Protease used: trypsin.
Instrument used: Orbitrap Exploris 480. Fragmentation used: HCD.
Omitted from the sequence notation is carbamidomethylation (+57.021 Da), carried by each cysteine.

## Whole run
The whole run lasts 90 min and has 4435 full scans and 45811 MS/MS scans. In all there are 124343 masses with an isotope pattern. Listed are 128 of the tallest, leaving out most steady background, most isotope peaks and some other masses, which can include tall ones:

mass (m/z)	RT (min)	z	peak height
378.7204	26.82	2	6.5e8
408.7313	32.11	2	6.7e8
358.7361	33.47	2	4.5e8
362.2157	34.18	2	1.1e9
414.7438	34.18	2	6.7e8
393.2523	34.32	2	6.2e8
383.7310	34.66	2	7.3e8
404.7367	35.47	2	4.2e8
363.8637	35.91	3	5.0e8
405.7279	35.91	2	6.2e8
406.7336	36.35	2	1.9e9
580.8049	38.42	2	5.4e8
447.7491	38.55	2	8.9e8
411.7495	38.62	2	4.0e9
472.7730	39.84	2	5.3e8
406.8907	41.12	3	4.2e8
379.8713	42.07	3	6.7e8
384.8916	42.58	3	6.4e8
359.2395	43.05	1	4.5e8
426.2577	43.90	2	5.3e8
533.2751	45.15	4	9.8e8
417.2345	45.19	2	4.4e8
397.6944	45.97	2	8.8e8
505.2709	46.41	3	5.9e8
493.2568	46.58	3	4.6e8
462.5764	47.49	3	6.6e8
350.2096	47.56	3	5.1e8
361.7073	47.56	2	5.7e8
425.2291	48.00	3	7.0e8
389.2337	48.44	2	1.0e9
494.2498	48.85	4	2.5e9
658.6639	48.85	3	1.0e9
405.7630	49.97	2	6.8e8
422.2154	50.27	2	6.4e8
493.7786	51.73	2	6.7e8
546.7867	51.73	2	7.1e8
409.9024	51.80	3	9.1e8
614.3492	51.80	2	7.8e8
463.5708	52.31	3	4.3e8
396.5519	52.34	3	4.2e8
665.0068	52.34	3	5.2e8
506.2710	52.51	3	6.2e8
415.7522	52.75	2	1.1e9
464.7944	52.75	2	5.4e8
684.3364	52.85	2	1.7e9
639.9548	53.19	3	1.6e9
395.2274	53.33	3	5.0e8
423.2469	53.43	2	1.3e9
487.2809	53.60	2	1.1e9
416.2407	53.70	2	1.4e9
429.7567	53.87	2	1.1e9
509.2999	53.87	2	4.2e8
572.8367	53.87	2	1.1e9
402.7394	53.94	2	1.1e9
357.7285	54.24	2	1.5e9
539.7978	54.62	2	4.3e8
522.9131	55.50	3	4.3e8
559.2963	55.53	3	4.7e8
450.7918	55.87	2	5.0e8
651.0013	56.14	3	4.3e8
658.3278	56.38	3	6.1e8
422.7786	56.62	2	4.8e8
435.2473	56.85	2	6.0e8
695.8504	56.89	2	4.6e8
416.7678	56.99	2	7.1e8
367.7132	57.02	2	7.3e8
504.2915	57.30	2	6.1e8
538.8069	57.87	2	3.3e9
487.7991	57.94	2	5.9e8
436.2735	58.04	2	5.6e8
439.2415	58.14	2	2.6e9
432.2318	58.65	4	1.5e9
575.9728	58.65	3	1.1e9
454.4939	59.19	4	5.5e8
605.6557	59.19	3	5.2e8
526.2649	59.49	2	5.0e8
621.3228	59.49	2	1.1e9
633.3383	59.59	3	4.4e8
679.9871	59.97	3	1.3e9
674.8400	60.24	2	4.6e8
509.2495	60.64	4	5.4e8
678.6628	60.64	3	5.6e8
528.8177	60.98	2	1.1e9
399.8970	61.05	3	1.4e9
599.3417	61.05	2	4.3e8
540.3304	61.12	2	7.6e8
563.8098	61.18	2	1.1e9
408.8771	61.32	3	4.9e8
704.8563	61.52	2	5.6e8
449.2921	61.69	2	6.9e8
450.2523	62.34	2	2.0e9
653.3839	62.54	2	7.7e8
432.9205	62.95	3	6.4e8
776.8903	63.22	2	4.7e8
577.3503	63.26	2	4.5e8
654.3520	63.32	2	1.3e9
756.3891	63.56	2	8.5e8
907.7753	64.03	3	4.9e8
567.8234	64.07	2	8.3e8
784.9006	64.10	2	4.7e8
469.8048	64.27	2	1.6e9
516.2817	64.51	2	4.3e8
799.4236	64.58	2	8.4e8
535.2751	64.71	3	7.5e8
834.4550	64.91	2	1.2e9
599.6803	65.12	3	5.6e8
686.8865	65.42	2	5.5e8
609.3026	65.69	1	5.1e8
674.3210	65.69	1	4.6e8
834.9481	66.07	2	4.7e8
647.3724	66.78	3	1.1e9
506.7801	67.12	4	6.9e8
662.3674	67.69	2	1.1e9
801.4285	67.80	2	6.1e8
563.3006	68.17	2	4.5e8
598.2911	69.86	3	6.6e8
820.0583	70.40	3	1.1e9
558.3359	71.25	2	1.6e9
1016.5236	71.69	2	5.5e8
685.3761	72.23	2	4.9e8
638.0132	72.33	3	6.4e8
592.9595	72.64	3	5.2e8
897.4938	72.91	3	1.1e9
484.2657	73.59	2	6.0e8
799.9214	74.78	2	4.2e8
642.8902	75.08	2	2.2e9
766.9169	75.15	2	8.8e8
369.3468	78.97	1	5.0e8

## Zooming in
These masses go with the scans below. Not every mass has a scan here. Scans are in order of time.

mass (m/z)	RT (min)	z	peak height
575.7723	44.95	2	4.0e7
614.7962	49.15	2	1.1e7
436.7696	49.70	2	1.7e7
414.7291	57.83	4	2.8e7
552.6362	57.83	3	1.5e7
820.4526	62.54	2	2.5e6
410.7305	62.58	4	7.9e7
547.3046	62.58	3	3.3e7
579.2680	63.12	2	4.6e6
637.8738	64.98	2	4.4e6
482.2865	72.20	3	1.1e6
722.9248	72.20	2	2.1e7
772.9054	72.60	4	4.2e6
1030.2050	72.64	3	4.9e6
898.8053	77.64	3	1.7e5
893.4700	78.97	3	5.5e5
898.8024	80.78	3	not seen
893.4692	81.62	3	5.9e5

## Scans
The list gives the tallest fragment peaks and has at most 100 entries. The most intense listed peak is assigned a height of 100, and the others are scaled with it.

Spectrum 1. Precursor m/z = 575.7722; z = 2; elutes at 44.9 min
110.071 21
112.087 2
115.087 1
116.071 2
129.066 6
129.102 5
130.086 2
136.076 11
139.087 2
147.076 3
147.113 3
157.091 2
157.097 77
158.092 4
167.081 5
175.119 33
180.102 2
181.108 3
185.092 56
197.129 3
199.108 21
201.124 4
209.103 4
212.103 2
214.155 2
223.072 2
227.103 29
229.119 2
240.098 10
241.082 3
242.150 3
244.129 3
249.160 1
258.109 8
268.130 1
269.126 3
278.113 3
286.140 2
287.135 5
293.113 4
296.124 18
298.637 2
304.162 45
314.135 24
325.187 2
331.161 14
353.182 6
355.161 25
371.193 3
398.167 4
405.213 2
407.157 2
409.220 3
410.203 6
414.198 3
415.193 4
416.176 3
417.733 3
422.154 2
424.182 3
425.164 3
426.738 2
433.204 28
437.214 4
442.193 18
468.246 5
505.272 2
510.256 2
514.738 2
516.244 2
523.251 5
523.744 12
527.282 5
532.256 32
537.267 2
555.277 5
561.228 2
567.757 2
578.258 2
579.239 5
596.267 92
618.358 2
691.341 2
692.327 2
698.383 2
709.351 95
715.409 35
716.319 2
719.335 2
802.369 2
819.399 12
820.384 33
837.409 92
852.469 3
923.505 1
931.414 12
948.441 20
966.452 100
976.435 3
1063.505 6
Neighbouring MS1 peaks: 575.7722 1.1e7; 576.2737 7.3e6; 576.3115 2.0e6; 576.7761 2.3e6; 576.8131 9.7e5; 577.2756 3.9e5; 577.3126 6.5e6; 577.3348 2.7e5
Labelled peaks: 112.087 imm R-NH3; 136.076 imm Y; 157.097 a2+; 158.092 y1-NH3+; 167.081 b2-H2O+; 175.119 y1+; 185.092 b2+; 199.108 internal PE-CO; 214.155 internal QL-CO; 227.103 internal PE; 240.098 internal EQ-H2O; 242.150 internal QL; 258.109 internal EQ; 286.140 a3+; 287.135 y2-NH3+; 293.113 internal YE; 296.124 b3-H2O+; 298.637 y4++; 304.162 y2+; 314.135 b3+; 353.182 internal EQL-H2O; 355.161 internal PEQ; 371.193 internal EQL; 405.213 internal QLY; 410.203 y6-H2O++; 414.198 a4+; 415.193 y3-H2O+; 416.176 y3-NH3+; 422.154 internal YEE; 424.182 b4-H2O+; 425.164 b4-NH3+; 433.204 y3+; 442.193 b4+; 468.246 internal PEQL; 523.251 y8-H2O++; 523.744 y8-NH3++; 527.282 a5+; 532.256 y8++; 537.267 b5-H2O+; 555.277 b5+; 578.258 y4-H2O+; 579.239 y4-NH3+; 596.267 y4+; 691.341 y5-H2O+; 692.327 y5-NH3+; 709.351 y5+; 819.399 y6-H2O+; 820.384 y6-NH3+; 837.409 y6+; 948.441 y7-H2O+; 966.452 y7+; 1063.505 y8+
Sequence: SPEQLYEER
Probability correct: 0.99

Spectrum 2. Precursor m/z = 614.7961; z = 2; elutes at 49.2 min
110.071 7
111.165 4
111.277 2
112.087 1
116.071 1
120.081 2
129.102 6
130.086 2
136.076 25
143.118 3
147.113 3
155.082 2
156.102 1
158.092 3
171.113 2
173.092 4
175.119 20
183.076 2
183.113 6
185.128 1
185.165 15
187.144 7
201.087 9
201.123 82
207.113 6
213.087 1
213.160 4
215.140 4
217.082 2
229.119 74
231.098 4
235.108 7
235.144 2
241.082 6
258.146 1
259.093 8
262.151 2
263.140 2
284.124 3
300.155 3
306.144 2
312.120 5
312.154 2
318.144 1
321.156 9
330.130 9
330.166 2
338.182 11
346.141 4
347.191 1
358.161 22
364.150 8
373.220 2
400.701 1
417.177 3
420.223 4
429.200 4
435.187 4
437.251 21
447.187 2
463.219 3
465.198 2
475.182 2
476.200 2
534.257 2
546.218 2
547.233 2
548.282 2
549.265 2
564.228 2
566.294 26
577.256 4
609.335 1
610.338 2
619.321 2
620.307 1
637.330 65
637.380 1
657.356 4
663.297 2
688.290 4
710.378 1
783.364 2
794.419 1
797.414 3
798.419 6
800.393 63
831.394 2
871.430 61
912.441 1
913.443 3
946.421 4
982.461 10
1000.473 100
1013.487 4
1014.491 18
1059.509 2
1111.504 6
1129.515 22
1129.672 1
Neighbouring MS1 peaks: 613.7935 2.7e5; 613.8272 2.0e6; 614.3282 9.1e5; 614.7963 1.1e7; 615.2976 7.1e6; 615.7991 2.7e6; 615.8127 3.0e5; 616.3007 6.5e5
Labelled peaks: 112.087 imm R-NH3; 136.076 imm Y; 158.092 y1-NH3+; 173.092 internal EA-CO; 175.119 y1+; 183.076 internal EA-H2O; 201.087 internal EA; 201.123 a2+; 207.113 internal AY-CO; 229.119 b2+; 231.098 internal EE-CO; 235.108 internal AY; 235.144 internal VY-CO; 241.082 internal EE-H2O; 259.093 internal EE; 263.140 internal VY; 300.155 internal AEV; 306.144 internal AYA; 312.120 internal EEA-H2O; 321.156 y2-NH3+; 330.130 internal EEA; 330.166 a3+; 338.182 y2+; 346.141 internal EAY-H2O; 358.161 b3+; 364.150 internal EAY; 400.701 y6++; 420.223 y3-NH3+; 429.200 b4+; 435.187 internal EAYA; 437.251 y3+; 463.219 internal YAEV; 548.282 y4-H2O+; 549.265 y4-NH3+; 566.294 y4+; 619.321 y5-H2O+; 620.307 y5-NH3+; 637.330 y5+; 663.297 b6+; 783.364 y6-NH3+; 800.393 y6+; 871.430 y7+; 982.461 y8-H2O+; 1000.473 y8+; 1111.504 y9-H2O+; 1129.515 y9+
Sequence: VEEAYAEVYR
Probability correct: 0.99
Probably co-isolated: VITDSTGYITR (2+, m/z 613.33): 213.160 b2+; 609.335 y5+; 797.414 y7+; 912.441 y8+; 1013.487 y9+

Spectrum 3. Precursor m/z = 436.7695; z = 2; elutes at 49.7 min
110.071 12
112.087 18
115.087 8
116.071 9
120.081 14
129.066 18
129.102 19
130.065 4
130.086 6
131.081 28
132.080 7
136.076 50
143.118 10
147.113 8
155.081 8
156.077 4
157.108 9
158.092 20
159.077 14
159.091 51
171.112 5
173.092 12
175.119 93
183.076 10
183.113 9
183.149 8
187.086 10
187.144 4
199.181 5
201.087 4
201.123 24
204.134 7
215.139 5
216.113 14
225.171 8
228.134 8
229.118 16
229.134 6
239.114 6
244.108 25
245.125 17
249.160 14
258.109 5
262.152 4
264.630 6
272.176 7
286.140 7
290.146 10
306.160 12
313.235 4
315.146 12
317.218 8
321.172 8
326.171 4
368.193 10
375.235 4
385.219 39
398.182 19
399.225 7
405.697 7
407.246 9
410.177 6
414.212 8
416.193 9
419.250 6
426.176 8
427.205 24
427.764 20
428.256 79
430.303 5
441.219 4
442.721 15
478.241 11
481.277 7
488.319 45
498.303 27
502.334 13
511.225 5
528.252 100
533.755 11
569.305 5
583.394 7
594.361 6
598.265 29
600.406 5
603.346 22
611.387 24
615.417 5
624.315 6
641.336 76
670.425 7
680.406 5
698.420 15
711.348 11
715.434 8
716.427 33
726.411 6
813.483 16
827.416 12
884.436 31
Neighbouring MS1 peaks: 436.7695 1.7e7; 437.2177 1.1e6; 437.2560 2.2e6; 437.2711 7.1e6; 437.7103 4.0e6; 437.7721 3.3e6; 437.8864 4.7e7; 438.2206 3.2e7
Labelled peaks: 112.087 imm R-NH3; 157.108 y1-H2O+; 158.092 y1-NH3+; 175.119 y1+; 245.125 y2-NH3+; 262.152 y2+; 368.193 b3-NH3+; 375.235 y3+; 385.219 b3+; 427.764 parent-H2O++; 428.256 parent-NH3++; 481.277 b4-NH3+; 488.319 y4+; 498.303 b4+; 583.394 a5+; 594.361 b5-NH3+; 603.346 y5+; 611.387 b5+; 670.425 a6+; 680.406 b6-H2O+; 698.420 b6+; 716.427 y6+
Sequence: RLDLLSR
Probability correct: 0.99

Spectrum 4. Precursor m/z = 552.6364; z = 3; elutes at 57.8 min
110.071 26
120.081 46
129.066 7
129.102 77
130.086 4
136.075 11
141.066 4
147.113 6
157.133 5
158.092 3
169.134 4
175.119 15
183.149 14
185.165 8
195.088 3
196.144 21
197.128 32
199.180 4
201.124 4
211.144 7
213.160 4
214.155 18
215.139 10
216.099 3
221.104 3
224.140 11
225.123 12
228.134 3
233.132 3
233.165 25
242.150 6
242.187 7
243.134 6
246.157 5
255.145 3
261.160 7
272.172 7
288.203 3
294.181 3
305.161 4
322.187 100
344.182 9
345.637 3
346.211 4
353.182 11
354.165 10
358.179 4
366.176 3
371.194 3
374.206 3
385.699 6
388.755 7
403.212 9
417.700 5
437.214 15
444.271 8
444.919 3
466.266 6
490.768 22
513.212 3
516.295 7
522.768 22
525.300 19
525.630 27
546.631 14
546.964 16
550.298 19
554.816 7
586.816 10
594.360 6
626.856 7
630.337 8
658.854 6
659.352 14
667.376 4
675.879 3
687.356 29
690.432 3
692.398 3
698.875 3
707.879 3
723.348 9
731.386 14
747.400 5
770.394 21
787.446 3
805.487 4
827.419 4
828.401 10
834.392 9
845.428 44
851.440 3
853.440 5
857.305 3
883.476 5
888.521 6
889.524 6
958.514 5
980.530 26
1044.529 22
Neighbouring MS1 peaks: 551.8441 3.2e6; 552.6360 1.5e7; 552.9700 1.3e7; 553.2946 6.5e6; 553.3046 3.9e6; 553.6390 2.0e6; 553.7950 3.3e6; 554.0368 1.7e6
Labelled peaks: 110.071 imm H; 120.081 imm F; 158.092 y1-NH3+; 175.119 y1+; 183.149 internal PI-CO; 211.144 internal PI; 214.155 a2+; 215.139 internal LE-CO; 224.140 b2-H2O+; 225.123 b2-NH3+; 242.150 b2+; 242.187 internal LK; 243.134 internal LE; 305.161 y2-NH3+; 322.187 y2+; 344.182 y5++; 346.211 b6-H2O++; 353.182 b3-H2O+; 354.165 b3-NH3+; 358.179 internal PIM(+15.99); 366.176 internal HLD; 371.194 b3+; 385.699 y6-CH4SO++; 417.700 y6++; 437.214 y3+; 466.266 b4-H2O+; 490.768 y8-CH4SO++; 513.212 internal M(+15.99)HLD; 522.768 y8++; 546.631 parent-H2O+++; 546.964 parent-NH3+++; 550.298 y4+; 554.816 y9-CH4SO++; 586.816 y9++; 594.360 b5-H2O+; 658.854 b11-H2O++; 659.352 b11-NH3++; 675.879 y11-CH4SO++; 687.356 y5+; 692.398 b6-NH3+; 698.875 y11-H2O++; 707.879 y11++; 723.348 internal PIM(+15.99)HLD; 770.394 y6-CH4SO+; 805.487 b7-NH3+; 834.392 y6+; 883.476 y7-CH4SO+; 980.530 y8-CH4SO+; 1044.529 y8+
Sequence: QLELKPIM(+15.99)HLDFR
Probability correct: 0.99

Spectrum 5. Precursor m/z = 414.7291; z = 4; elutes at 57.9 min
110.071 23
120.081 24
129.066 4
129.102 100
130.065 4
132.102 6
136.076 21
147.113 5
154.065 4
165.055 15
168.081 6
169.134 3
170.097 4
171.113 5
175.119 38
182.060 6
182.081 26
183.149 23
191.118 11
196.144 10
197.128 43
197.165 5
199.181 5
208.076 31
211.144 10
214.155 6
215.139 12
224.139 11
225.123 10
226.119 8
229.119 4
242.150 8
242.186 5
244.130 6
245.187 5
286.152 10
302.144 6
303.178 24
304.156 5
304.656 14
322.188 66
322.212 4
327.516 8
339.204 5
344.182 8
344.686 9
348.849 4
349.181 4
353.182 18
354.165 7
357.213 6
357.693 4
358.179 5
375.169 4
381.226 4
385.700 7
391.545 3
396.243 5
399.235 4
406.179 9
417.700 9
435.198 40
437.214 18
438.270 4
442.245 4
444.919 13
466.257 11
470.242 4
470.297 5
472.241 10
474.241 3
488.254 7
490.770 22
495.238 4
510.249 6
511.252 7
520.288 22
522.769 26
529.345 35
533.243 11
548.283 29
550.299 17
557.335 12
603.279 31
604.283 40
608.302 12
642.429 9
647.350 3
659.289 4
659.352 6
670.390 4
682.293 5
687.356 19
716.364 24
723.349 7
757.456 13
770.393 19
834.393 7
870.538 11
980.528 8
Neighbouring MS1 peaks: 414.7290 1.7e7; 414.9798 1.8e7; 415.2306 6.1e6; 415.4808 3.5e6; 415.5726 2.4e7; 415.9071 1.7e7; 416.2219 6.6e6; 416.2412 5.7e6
The same neutral mass as scan 4, at another charge and at about the same time. The peaks in common include scan 4's y2+, y3+, y4+, y5+, y5++, y6+, y6++ and y8++.
Labelled peaks: 110.071 imm H; 120.081 imm F; 175.119 y1+; 214.155 a2+; 224.139 b2-H2O+; 225.123 b2-NH3+; 242.150 b2+; 322.188 y2+; 344.182 y5++; 348.849 y8+++; 349.181 y8+++ 13C; 353.182 b3-H2O+; 354.165 b3-NH3+; 358.179 internal PIM(+15.99); 385.700 y6-CH4SO++; 391.545 y9+++; 417.700 y6++; 437.214 y3+; 442.245 y7-CH4SO++; 474.241 y7++; 490.770 y8-CH4SO++; 495.238 internal PIM(+15.99)H; 522.769 y8++; 550.299 y4+; 659.352 b11-NH3++; 687.356 y5+; 723.349 internal PIM(+15.99)HLD; 770.393 y6-CH4SO+; 834.393 y6+; 980.528 y8-CH4SO+
Sequence: QLELKPIM(+15.99)HLDFR
Probability correct: 0.99

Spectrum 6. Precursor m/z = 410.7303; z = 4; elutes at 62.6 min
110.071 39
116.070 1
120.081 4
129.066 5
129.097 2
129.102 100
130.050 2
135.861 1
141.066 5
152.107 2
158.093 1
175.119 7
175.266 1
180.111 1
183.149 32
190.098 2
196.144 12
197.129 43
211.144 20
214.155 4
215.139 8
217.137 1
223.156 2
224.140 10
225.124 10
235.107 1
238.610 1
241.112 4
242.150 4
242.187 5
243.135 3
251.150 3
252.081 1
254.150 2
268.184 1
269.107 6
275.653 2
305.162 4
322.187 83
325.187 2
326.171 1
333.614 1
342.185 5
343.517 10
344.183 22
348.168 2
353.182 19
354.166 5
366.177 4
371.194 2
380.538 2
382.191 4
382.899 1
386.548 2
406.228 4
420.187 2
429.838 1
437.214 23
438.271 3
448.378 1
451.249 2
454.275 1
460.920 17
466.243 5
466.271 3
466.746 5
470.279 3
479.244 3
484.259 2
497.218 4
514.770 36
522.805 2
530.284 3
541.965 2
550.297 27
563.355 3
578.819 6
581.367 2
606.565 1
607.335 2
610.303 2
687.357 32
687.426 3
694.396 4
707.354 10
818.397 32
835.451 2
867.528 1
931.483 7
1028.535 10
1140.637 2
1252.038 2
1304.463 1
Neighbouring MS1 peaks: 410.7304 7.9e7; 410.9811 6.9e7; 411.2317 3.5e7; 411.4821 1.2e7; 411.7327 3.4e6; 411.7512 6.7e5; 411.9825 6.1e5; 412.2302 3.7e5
Relative to scan 5, the neutral mass is about 16.00 Da lighter. Recurring here: scan 5's b2+, y1+, y2+, y3+, y4+, y5+ and y5++. Moved by the same mass, divided by the ion's charge: that scan's y6+ to 818.397, y7++ to 466.243, y8++ to 514.770, y8+++ to 343.517.
Labelled peaks: 110.071 imm H; 120.081 imm F; 158.093 y1-NH3+; 175.119 y1+; 183.149 internal PI-CO; 211.144 internal PI; 214.155 a2+; 215.139 internal LE-CO; 223.156 internal HL-CO; 224.140 b2-H2O+; 225.124 b2-NH3+; 241.112 internal MH-CO; 242.150 b2+; 242.187 internal LK; 243.135 internal LE; 251.150 internal HL; 269.107 internal MH; 275.653 y4++; 305.162 y2-NH3+; 322.187 y2+; 342.185 internal PIM; 343.517 y8+++; 344.183 y5++; 353.182 b3-H2O+; 354.166 b3-NH3+; 366.177 internal HLD; 371.194 b3+; 382.191 internal IMH; 406.228 parent-H2O++++; 420.187 y3-NH3+; 437.214 y3+; 466.243 y7++; 466.271 b4-H2O+; 466.746 y7++ 13C; 470.279 internal KPIM; 479.244 internal PIMH; 497.218 internal MHLD; 514.770 y8++; 550.297 y4+; 578.819 y9++; 687.357 y5+; 707.354 internal PIMHLD; 818.397 y6+; 931.483 y7+; 1028.535 y8+
Sequence: QLELKPIMHLDFR
Probability correct: 0.99

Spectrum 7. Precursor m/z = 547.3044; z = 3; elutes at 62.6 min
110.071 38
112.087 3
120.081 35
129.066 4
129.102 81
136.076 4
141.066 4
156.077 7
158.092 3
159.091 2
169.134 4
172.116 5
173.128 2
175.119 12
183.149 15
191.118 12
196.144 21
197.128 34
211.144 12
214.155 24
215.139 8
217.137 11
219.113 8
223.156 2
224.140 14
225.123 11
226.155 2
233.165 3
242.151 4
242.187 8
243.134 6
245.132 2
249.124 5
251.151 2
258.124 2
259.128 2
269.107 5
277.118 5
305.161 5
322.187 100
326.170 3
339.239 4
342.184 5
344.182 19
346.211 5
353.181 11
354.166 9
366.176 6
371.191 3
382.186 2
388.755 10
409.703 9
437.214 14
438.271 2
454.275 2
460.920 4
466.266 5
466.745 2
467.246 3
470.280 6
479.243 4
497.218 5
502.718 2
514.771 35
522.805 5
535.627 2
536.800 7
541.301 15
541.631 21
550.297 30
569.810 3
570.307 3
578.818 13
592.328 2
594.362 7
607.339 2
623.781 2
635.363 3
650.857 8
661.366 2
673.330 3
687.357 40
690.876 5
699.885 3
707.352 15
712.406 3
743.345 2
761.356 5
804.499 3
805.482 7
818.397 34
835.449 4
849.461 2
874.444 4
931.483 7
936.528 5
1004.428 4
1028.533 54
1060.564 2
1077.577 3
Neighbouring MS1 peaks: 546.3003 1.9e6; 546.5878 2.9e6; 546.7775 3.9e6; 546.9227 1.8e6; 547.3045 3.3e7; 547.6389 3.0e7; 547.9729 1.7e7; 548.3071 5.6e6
Same neutral mass as scan 6, at another charge and at about the same time. Recurring here: scan 6's y4+, y5+, y5++, y6+, y7+, y8+, y8++ and y9++.
Labelled peaks: 110.071 imm H; 112.087 imm R-NH3; 120.081 imm F; 158.092 y1-NH3+; 175.119 y1+; 183.149 internal PI-CO; 211.144 internal PI; 214.155 a2+; 215.139 internal LE-CO; 217.137 internal IM-CO; 219.113 y3++; 223.156 internal HL-CO; 224.140 b2-H2O+; 225.123 b2-NH3+; 226.155 internal KP; 242.151 b2+; 242.187 internal LK; 243.134 internal LE; 245.132 internal IM; 251.151 internal HL; 269.107 internal MH; 305.161 y2-NH3+; 322.187 y2+; 339.239 internal LKP; 342.184 internal PIM; 344.182 y5++; 346.211 b6-H2O++; 353.181 b3-H2O+; 354.166 b3-NH3+; 366.176 internal HLD; 371.191 b3+; 409.703 y6++; 437.214 y3+; 466.266 b4-H2O+; 467.246 b4-NH3+; 470.280 internal KPIM; 479.243 internal PIMH; 497.218 internal MHLD; 514.771 y8++; 536.800 b9-H2O++; 541.301 parent-H2O+++; 541.631 parent-NH3+++; 550.297 y4+; 569.810 y9-H2O++; 570.307 y9-NH3++; 578.818 y9++; 592.328 internal PIMHL; 594.362 b5-H2O+; 635.363 y10++; 650.857 b11-H2O++; 687.357 y5+; 690.876 y11-H2O++; 699.885 y11++; 707.352 internal PIMHLD; 804.499 b7-H2O+; 805.482 b7-NH3+; 818.397 y6+; 931.483 y7+; 936.528 b8-NH3+; 1028.533 y8+
Sequence: QLELKPIMHLDFR
Probability correct: 0.99

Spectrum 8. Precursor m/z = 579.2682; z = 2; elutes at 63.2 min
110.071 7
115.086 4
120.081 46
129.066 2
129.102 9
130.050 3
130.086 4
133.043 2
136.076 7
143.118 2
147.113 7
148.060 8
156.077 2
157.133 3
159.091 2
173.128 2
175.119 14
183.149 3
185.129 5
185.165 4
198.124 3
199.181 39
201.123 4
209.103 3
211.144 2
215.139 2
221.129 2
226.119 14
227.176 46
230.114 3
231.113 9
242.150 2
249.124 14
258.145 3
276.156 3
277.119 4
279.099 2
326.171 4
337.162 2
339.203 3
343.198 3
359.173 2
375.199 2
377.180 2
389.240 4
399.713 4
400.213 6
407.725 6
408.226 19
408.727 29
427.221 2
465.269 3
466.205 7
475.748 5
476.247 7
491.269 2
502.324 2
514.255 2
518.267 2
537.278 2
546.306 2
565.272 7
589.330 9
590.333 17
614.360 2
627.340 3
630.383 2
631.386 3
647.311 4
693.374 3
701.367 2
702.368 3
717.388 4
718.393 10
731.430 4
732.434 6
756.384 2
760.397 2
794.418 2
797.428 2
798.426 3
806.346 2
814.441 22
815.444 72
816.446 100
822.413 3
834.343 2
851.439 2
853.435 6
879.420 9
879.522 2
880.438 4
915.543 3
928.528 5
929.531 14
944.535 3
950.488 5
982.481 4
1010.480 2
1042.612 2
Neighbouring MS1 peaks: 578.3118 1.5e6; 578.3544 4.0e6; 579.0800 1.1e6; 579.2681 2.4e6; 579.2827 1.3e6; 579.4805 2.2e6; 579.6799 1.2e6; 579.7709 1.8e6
Labelled peaks: 120.081 imm F; 130.050 y1-H2O+; 148.060 y1+; 279.099 y2+; 546.306 b4+; 693.374 b5+; 794.418 a6+; 822.413 b6+; 851.439 a7+; 879.420 b7+; 982.481 a8+; 1010.480 b8+
Sequence: RIEFFEGME
Probability correct: 0.35

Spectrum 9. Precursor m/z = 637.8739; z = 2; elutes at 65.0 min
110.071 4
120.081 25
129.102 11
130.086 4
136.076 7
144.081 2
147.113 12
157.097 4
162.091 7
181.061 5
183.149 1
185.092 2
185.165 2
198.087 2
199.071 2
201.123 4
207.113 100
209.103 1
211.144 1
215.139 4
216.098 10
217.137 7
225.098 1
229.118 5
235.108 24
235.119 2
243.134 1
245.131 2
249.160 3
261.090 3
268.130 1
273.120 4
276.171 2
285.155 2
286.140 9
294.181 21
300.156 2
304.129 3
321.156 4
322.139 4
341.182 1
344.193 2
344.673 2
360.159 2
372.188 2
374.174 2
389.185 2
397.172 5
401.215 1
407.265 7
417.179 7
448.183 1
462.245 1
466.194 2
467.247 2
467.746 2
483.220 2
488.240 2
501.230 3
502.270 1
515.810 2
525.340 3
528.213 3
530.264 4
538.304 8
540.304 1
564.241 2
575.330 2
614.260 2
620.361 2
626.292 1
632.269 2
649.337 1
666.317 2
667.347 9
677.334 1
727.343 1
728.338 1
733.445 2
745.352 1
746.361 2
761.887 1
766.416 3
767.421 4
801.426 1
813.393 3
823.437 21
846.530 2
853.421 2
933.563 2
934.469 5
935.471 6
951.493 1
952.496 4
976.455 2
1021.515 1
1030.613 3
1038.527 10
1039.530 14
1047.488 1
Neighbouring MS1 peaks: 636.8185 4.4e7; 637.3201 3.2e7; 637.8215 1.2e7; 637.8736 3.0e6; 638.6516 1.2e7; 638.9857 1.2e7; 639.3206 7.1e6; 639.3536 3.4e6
Labelled peaks: 129.102 y1-H2O+; 130.086 y1-NH3+; 147.113 y1+; 217.137 a2+; 245.131 b2+; 515.810 y10++; 620.361 y6+; 733.445 y7+; 846.530 y8+; 933.563 y9+; 1030.613 y10+
Sequence: MIPSLLATSTLK
Probability correct: 0.85
Probably co-isolated: SFSQGVEMIFK (2+, m/z 636.82): 235.108 b2+; 294.181 y2+; 322.139 b3+; 407.265 y3+; 538.304 y4+; 667.347 y5+; 766.416 y6+; 823.437 y7+; 951.493 y8+; 1038.527 y9+

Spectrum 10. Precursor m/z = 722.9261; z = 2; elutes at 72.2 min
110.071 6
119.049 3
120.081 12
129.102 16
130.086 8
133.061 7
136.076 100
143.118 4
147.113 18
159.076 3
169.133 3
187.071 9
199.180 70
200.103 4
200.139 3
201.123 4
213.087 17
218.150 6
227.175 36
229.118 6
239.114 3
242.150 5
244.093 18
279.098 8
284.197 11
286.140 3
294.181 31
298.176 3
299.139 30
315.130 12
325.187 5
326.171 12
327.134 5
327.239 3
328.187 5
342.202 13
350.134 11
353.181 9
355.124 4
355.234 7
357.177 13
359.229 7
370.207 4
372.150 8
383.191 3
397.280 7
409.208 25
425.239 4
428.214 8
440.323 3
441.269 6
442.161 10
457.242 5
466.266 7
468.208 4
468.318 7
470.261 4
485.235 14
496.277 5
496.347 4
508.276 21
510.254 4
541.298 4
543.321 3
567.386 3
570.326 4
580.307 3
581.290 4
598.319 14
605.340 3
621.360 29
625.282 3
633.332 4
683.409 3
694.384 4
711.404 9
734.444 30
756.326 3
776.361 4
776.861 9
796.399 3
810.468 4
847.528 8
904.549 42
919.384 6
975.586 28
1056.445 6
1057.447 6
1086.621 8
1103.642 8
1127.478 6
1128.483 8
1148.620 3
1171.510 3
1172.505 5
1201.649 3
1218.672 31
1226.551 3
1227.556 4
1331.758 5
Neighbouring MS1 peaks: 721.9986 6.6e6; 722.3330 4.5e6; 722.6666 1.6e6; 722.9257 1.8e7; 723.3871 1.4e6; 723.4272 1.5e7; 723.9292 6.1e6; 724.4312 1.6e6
Labelled peaks: 120.081 imm F; 129.102 y1-H2O+; 130.086 y1-NH3+; 147.113 y1+; 199.180 a2+; 200.103 internal QA; 201.123 internal LD-CO; 227.175 b2+; 229.118 internal LD; 242.150 internal AGI; 244.093 internal DQ; 284.197 internal GII; 294.181 y2+; 315.130 internal DQA; 328.187 internal LVD; 342.202 b3+; 355.234 internal AGII; 357.177 internal LDQ; 370.207 internal QAGI; 372.150 internal DQAG; 397.280 internal GIIL; 409.208 y3+; 428.214 internal LDQA; 441.269 internal ILVD; 470.261 b4+; 508.276 y4+; 541.298 b5+; 543.321 y10-H2O++; 570.326 a6+; 580.307 b6-H2O+; 581.290 b6-NH3+; 598.319 b6+; 621.360 y5+; 683.409 a7+; 711.404 b7+; 734.444 y6+; 847.528 y7+; 904.549 y8+; 975.586 y9+; 1086.621 y10-NH3+; 1103.642 y10+; 1201.649 y11-NH3+; 1218.672 y11+; 1331.758 y12+
Sequence: ILDQAGIILVDFK
Probability correct: 0.99
Probably co-isolated: YYDAVPDIVAHYMDEYAK (3+, m/z 721.66): 218.150 y2+; 327.134 b2+; 442.161 b3+; 510.254 y4+; 625.282 y5+; 756.326 y6+; 919.384 y7+; 1056.445 y8+; 1127.478 y9+; 1226.551 y10+

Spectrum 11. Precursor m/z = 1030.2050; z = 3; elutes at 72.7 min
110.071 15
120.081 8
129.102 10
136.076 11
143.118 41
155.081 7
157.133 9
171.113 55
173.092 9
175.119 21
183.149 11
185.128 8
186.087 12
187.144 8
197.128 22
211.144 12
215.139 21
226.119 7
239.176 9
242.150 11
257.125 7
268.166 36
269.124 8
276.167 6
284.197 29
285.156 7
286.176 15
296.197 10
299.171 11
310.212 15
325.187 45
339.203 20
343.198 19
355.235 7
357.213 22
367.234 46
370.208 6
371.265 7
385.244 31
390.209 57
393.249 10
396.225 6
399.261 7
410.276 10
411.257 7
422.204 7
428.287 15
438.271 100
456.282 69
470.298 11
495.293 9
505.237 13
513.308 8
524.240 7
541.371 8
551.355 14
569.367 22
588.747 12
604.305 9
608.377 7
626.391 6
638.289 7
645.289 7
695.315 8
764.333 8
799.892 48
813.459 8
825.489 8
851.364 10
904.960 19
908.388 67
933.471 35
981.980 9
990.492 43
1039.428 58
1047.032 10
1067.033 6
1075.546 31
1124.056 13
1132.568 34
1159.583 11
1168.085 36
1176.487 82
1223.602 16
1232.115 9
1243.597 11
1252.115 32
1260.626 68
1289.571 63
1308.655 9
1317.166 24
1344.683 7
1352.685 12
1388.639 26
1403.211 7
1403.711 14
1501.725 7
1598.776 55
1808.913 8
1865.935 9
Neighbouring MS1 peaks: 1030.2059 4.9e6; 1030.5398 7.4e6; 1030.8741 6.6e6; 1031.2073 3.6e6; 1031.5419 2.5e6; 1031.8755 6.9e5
Labelled peaks: 110.071 imm H; 143.118 a2+; 155.081 internal GP; 157.133 internal AI-CO; 171.113 b2+; 173.092 internal TA; 175.119 y1+; 183.149 internal PL-CO; 185.128 internal AI; 186.087 internal GQ; 187.144 internal LT-CO; 197.128 internal LT-H2O; 211.144 internal PL; 215.139 internal LT; 242.150 internal AIG; 257.125 internal GQA; 268.166 internal GPL; 269.124 internal NGP; 276.167 y2+; 284.197 b3+; 285.156 internal NGL; 286.176 internal LTA; 299.171 internal IGQ; 310.212 internal PLV; 343.198 internal TAIG; 367.234 b4-H2O+; 370.208 internal AIGQ; 385.244 b4+; 390.209 y3+; 399.261 internal LTAI; 428.287 a5+; 438.271 b5-H2O+; 456.282 b5+; 505.237 y4+; 541.371 a6+; 551.355 b6-H2O+; 569.367 b6+; 588.747 y10++; 604.305 y5+; 608.377 b7-H2O+; 626.391 b7+; 645.289 y11++; 764.333 y6+; 799.892 y14++; 825.489 b9+; 851.364 y7+; 904.960 y16++; 908.388 y8+; 933.471 y17++; 981.980 y18-NH3++; 990.492 y18++; 1039.428 y9+; 1047.032 y19++; 1067.033 y20-NH3++; 1075.546 y20++; 1124.056 y21-NH3++; 1132.568 y21++; 1168.085 y22++; 1176.487 y10+; 1223.602 y23-NH3++; 1232.115 y23++; 1252.115 y24-NH3++; 1260.626 y24++; 1289.571 y11+; 1308.655 y25-NH3++; 1317.166 y25++; 1352.685 y26++; 1388.639 y12+; 1403.211 y27++; 1403.711 y27++ 13C; 1501.725 y13+; 1598.776 y14+; 1808.913 y16+; 1865.935 y17+
Sequence: AVLTAIGQANGLNGPLPLVLHMGSCVDNTR
Probability correct: 0.99

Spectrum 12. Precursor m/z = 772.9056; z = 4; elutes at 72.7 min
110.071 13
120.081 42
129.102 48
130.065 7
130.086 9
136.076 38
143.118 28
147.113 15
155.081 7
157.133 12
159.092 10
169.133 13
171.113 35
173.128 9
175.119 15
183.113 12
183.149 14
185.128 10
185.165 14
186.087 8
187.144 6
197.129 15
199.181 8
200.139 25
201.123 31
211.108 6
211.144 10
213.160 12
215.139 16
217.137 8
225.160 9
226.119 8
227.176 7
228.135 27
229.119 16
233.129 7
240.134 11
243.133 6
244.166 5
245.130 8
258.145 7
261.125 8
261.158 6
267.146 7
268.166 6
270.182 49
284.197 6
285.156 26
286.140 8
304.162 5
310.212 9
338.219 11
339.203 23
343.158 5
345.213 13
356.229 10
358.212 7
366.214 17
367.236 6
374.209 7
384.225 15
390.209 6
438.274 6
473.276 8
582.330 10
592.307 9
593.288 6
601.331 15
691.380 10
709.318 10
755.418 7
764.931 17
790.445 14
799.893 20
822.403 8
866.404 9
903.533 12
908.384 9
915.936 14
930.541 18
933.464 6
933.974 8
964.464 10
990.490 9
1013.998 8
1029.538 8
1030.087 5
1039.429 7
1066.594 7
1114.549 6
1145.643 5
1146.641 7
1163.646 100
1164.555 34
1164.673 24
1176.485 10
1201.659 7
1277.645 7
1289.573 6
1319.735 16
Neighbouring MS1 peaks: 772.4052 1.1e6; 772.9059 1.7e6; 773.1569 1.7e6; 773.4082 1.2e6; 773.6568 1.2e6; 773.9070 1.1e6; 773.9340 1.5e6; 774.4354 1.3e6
The same neutral mass as scan 11, at another charge and at about the same time. Shared peaks include that scan's y3+, y8+, y9+, y10+, y11+, y14++, y17++ and y18++.
Labelled peaks: 110.071 imm H; 143.118 a2+; 171.113 b2+; 175.119 y1+; 284.197 b3+; 367.236 b4-H2O+; 390.209 y3+; 438.274 b5-H2O+; 799.893 y14++; 908.384 y8+; 933.464 y17++; 990.490 y18++; 1039.429 y9+; 1176.485 y10+; 1289.573 y11+
Sequence: AVLTAIGQANGLNGPLPLVLHMGSCVDNTR
Probability correct: 0.90

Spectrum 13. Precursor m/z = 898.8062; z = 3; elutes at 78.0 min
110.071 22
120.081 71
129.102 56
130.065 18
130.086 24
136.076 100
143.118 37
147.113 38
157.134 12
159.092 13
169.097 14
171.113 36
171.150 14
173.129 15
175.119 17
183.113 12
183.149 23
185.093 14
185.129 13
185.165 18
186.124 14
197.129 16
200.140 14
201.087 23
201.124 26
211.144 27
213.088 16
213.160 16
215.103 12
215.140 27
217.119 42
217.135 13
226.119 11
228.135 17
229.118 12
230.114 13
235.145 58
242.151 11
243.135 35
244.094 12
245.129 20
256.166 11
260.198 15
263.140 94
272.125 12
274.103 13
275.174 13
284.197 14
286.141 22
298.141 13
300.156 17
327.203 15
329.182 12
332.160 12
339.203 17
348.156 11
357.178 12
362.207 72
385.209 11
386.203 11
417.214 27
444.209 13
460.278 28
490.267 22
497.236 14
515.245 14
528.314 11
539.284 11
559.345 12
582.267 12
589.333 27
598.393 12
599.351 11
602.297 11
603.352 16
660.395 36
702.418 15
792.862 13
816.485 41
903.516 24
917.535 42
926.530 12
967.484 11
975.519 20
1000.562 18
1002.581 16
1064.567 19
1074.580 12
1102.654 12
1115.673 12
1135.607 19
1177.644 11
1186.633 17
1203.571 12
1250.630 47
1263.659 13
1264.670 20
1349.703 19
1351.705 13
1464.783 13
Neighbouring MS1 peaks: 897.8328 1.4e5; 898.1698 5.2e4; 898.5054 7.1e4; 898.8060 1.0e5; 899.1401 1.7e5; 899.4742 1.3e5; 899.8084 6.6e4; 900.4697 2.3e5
Labelled peaks: 129.102 y1-H2O+; 130.086 y1-NH3+; 136.076 imm Y; 147.113 y1+; 228.135 internal VGA; 235.145 a2+; 242.151 internal GAI; 245.129 b2-H2O+; 256.166 internal VVG; 260.198 y2+; 263.140 b2+; 272.125 internal AAE; 274.103 internal SDA; 286.141 internal DAV; 300.156 internal AEV; 327.203 internal VVGA; 329.182 internal GAIS; 357.178 internal DAVA; 362.207 b3+; 460.278 y4+; 559.345 y5+; 589.333 b6+; 660.395 y6+; 702.418 b7+; 816.485 y8+; 917.535 y9+; 975.519 b10+; 1064.567 y10+; 1074.580 b11+; 1135.607 y11+; 1186.633 y12-CH4SO+; 1250.630 y12+; 1349.703 y13+
Sequence: VYVVGAISDAVAAEVDAM(+15.99)TGVTVEALK
Probability correct: 0.99

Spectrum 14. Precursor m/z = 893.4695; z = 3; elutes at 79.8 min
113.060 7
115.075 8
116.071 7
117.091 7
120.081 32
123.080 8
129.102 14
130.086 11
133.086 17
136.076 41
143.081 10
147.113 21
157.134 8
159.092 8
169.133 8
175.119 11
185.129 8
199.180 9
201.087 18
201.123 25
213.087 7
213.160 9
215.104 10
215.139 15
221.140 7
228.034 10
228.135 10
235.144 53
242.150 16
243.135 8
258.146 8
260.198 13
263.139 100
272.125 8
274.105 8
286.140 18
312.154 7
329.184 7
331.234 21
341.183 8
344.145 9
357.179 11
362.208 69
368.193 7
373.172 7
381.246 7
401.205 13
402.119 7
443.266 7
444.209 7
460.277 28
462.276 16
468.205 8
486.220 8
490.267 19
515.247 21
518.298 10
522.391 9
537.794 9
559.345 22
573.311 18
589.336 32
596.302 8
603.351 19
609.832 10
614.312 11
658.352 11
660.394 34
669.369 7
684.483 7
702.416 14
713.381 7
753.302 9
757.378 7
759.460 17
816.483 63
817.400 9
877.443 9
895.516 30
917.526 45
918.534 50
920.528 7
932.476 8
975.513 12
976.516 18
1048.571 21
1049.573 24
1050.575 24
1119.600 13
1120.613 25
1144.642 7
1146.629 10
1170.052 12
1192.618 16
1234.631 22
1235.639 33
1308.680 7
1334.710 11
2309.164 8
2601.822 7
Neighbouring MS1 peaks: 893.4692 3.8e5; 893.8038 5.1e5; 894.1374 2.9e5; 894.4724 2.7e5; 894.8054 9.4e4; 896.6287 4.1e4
Relative to scan 13, the neutral mass is about 16.01 Da lighter. Recurring here: scan 13's b10+, y1+, y2+, y4+, y5+, y6+, y8+ and y9+. Moved by the same mass: that scan's y10+ to 1048.571, y11+ to 1119.600, y12+ to 1234.631.
Labelled peaks: 129.102 y1-H2O+; 130.086 y1-NH3+; 136.076 imm Y; 143.081 internal AA; 147.113 y1+; 157.134 internal AI-CO; 185.129 internal AI; 201.087 internal AE; 201.123 internal IS; 215.104 internal VD; 228.135 internal VGA; 235.144 a2+; 242.150 internal GAI; 258.146 internal TGV; 260.198 y2+; 263.139 b2+; 272.125 internal AAE; 274.105 internal SDA; 286.140 internal DAV; 329.184 internal GAIS; 331.234 y3+; 344.145 internal EVD; 357.179 internal DAVA; 362.208 b3+; 373.172 internal SDAV; 401.205 internal TVEA; 443.266 b4-H2O+; 460.277 y4+; 518.298 b5+; 559.345 y5+; 589.336 b6+; 658.352 y13-H2O++; 660.394 y6+; 702.416 b7+; 759.460 y7+; 816.483 y8+; 917.526 y9+; 918.534 y9+ 13C; 975.513 b10+; 1048.571 y10+; 1049.573 y10+ 13C; 1050.575 y10+ 13C2; 1119.600 y11+; 1234.631 y12+; 1235.639 y12+ 13C
Sequence: VYVVGAISDAVAAEVDAMTGVTVEALK
Probability correct: 0.99

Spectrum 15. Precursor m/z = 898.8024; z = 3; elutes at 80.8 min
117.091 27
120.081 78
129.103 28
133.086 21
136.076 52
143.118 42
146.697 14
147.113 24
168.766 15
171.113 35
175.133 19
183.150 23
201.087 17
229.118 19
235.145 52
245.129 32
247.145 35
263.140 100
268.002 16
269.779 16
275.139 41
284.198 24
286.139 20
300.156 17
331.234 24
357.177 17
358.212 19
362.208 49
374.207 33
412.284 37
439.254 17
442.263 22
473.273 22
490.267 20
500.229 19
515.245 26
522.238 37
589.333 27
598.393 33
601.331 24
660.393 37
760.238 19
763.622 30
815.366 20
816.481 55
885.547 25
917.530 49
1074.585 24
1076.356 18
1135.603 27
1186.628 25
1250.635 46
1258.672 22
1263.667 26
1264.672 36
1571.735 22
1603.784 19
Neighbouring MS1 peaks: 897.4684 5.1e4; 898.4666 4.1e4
The same precursor as scan 13, but 3 min later. The peaks in common include that scan's b6+, b11+, y1+, y6+, y8+, y9+, y11+ and y12+.
Labelled peaks: 129.103 y1-H2O+; 136.076 imm Y; 147.113 y1+; 235.145 a2+; 245.129 b2-H2O+; 263.140 b2+; 286.139 internal DAV; 300.156 internal AEV; 331.234 y3+; 357.177 internal DAVA; 362.208 b3+; 442.263 y4-H2O+; 589.333 b6+; 660.393 y6+; 816.481 y8+; 917.530 y9+; 1074.585 b11+; 1135.603 y11+; 1186.628 y12-CH4SO+; 1250.635 y12+; 1603.784 y16-NH3+
Sequence: VYVVGAISDAVAAEVDAM(+15.99)TGVTVEALK
Probability correct: 0.90

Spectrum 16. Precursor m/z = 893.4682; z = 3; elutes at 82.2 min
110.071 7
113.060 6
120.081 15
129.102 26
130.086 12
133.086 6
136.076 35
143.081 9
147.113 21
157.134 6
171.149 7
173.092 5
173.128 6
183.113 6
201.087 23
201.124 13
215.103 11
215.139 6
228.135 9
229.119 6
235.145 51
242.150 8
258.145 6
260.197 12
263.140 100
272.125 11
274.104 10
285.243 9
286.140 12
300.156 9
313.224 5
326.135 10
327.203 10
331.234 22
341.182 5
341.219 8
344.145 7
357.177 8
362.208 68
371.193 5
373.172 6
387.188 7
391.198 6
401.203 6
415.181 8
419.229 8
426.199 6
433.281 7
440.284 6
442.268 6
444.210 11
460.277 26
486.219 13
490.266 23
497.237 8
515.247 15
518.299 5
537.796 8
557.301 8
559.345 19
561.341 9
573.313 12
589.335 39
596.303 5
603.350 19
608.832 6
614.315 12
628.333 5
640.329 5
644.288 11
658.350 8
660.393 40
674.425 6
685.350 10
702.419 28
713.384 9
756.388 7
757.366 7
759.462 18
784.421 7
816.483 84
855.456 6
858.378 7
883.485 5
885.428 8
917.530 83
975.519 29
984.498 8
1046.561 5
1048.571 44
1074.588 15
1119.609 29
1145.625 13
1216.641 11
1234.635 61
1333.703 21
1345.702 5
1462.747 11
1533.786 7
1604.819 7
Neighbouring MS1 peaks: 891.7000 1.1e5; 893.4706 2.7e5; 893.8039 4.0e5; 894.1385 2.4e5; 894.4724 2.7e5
Same precursor as scan 14, but 2 min later. Recurring here: that scan's y5+, y6+, y7+, y8+, y9+, y10+, y11+ and y12+.
Labelled peaks: 129.102 y1-H2O+; 130.086 y1-NH3+; 136.076 imm Y; 143.081 internal AA; 147.113 y1+; 173.092 internal AE-CO; 173.128 internal IS-CO; 183.113 internal IS-H2O; 201.087 internal AE; 201.124 internal IS; 215.103 internal VD; 228.135 internal VGA; 229.119 internal EV; 235.145 a2+; 242.150 internal GAI; 258.145 internal TGV; 260.197 y2+; 263.140 b2+; 272.125 internal AAE; 274.104 internal SDA; 286.140 internal DAV; 300.156 internal AEV; 313.224 y3-H2O+; 326.135 internal EVD-H2O; 327.203 internal VVGA; 331.234 y3+; 341.219 internal VGAI; 344.145 internal EVD; 357.177 internal DAVA; 362.208 b3+; 371.193 internal VAAE; 373.172 internal SDAV; 387.188 internal AISD; 401.203 internal TVEA; 415.181 internal AEVD; 419.229 internal YVVG; 442.268 y4-H2O+; 460.277 y4+; 518.299 b5+; 559.345 y5+; 561.341 a6+; 589.335 b6+; 658.350 y13-H2O++; 660.393 y6+; 674.425 a7+; 702.419 b7+; 759.462 y7+; 816.483 y8+; 917.530 y9+; 975.519 b10+; 1048.571 y10+; 1074.588 b11+; 1119.609 y11+; 1145.625 b12+; 1234.635 y12+; 1333.703 y13+; 1345.702 b14+; 1462.747 y14+; 1533.786 y15+; 1604.819 y16+
Sequence: VYVVGAISDAVAAEVDAMTGVTVEALK
Probability correct: 0.99

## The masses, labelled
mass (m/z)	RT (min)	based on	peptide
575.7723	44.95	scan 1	SPEQLYEER
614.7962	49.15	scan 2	VEEAYAEVYR
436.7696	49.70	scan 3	RLDLLSR
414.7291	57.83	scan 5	QLELKPIM(+15.99)HLDFR
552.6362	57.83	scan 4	QLELKPIM(+15.99)HLDFR
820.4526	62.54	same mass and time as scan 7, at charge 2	QLELKPIMHLDFR
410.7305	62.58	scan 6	QLELKPIMHLDFR
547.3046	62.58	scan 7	QLELKPIMHLDFR
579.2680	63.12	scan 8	RIEFFEGME (only a guess)
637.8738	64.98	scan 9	MIPSLLATSTLK
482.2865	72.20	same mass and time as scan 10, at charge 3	ILDQAGIILVDFK
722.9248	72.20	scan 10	ILDQAGIILVDFK
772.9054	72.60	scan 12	AVLTAIGQANGLNGPLPLVLHMGSCVDNTR
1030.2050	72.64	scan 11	AVLTAIGQANGLNGPLPLVLHMGSCVDNTR
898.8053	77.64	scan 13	VYVVGAISDAVAAEVDAM(+15.99)TGVTVEALK
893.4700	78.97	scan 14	VYVVGAISDAVAAEVDAMTGVTVEALK
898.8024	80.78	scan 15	VYVVGAISDAVAAEVDAM(+15.99)TGVTVEALK
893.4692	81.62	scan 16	VYVVGAISDAVAAEVDAMTGVTVEALK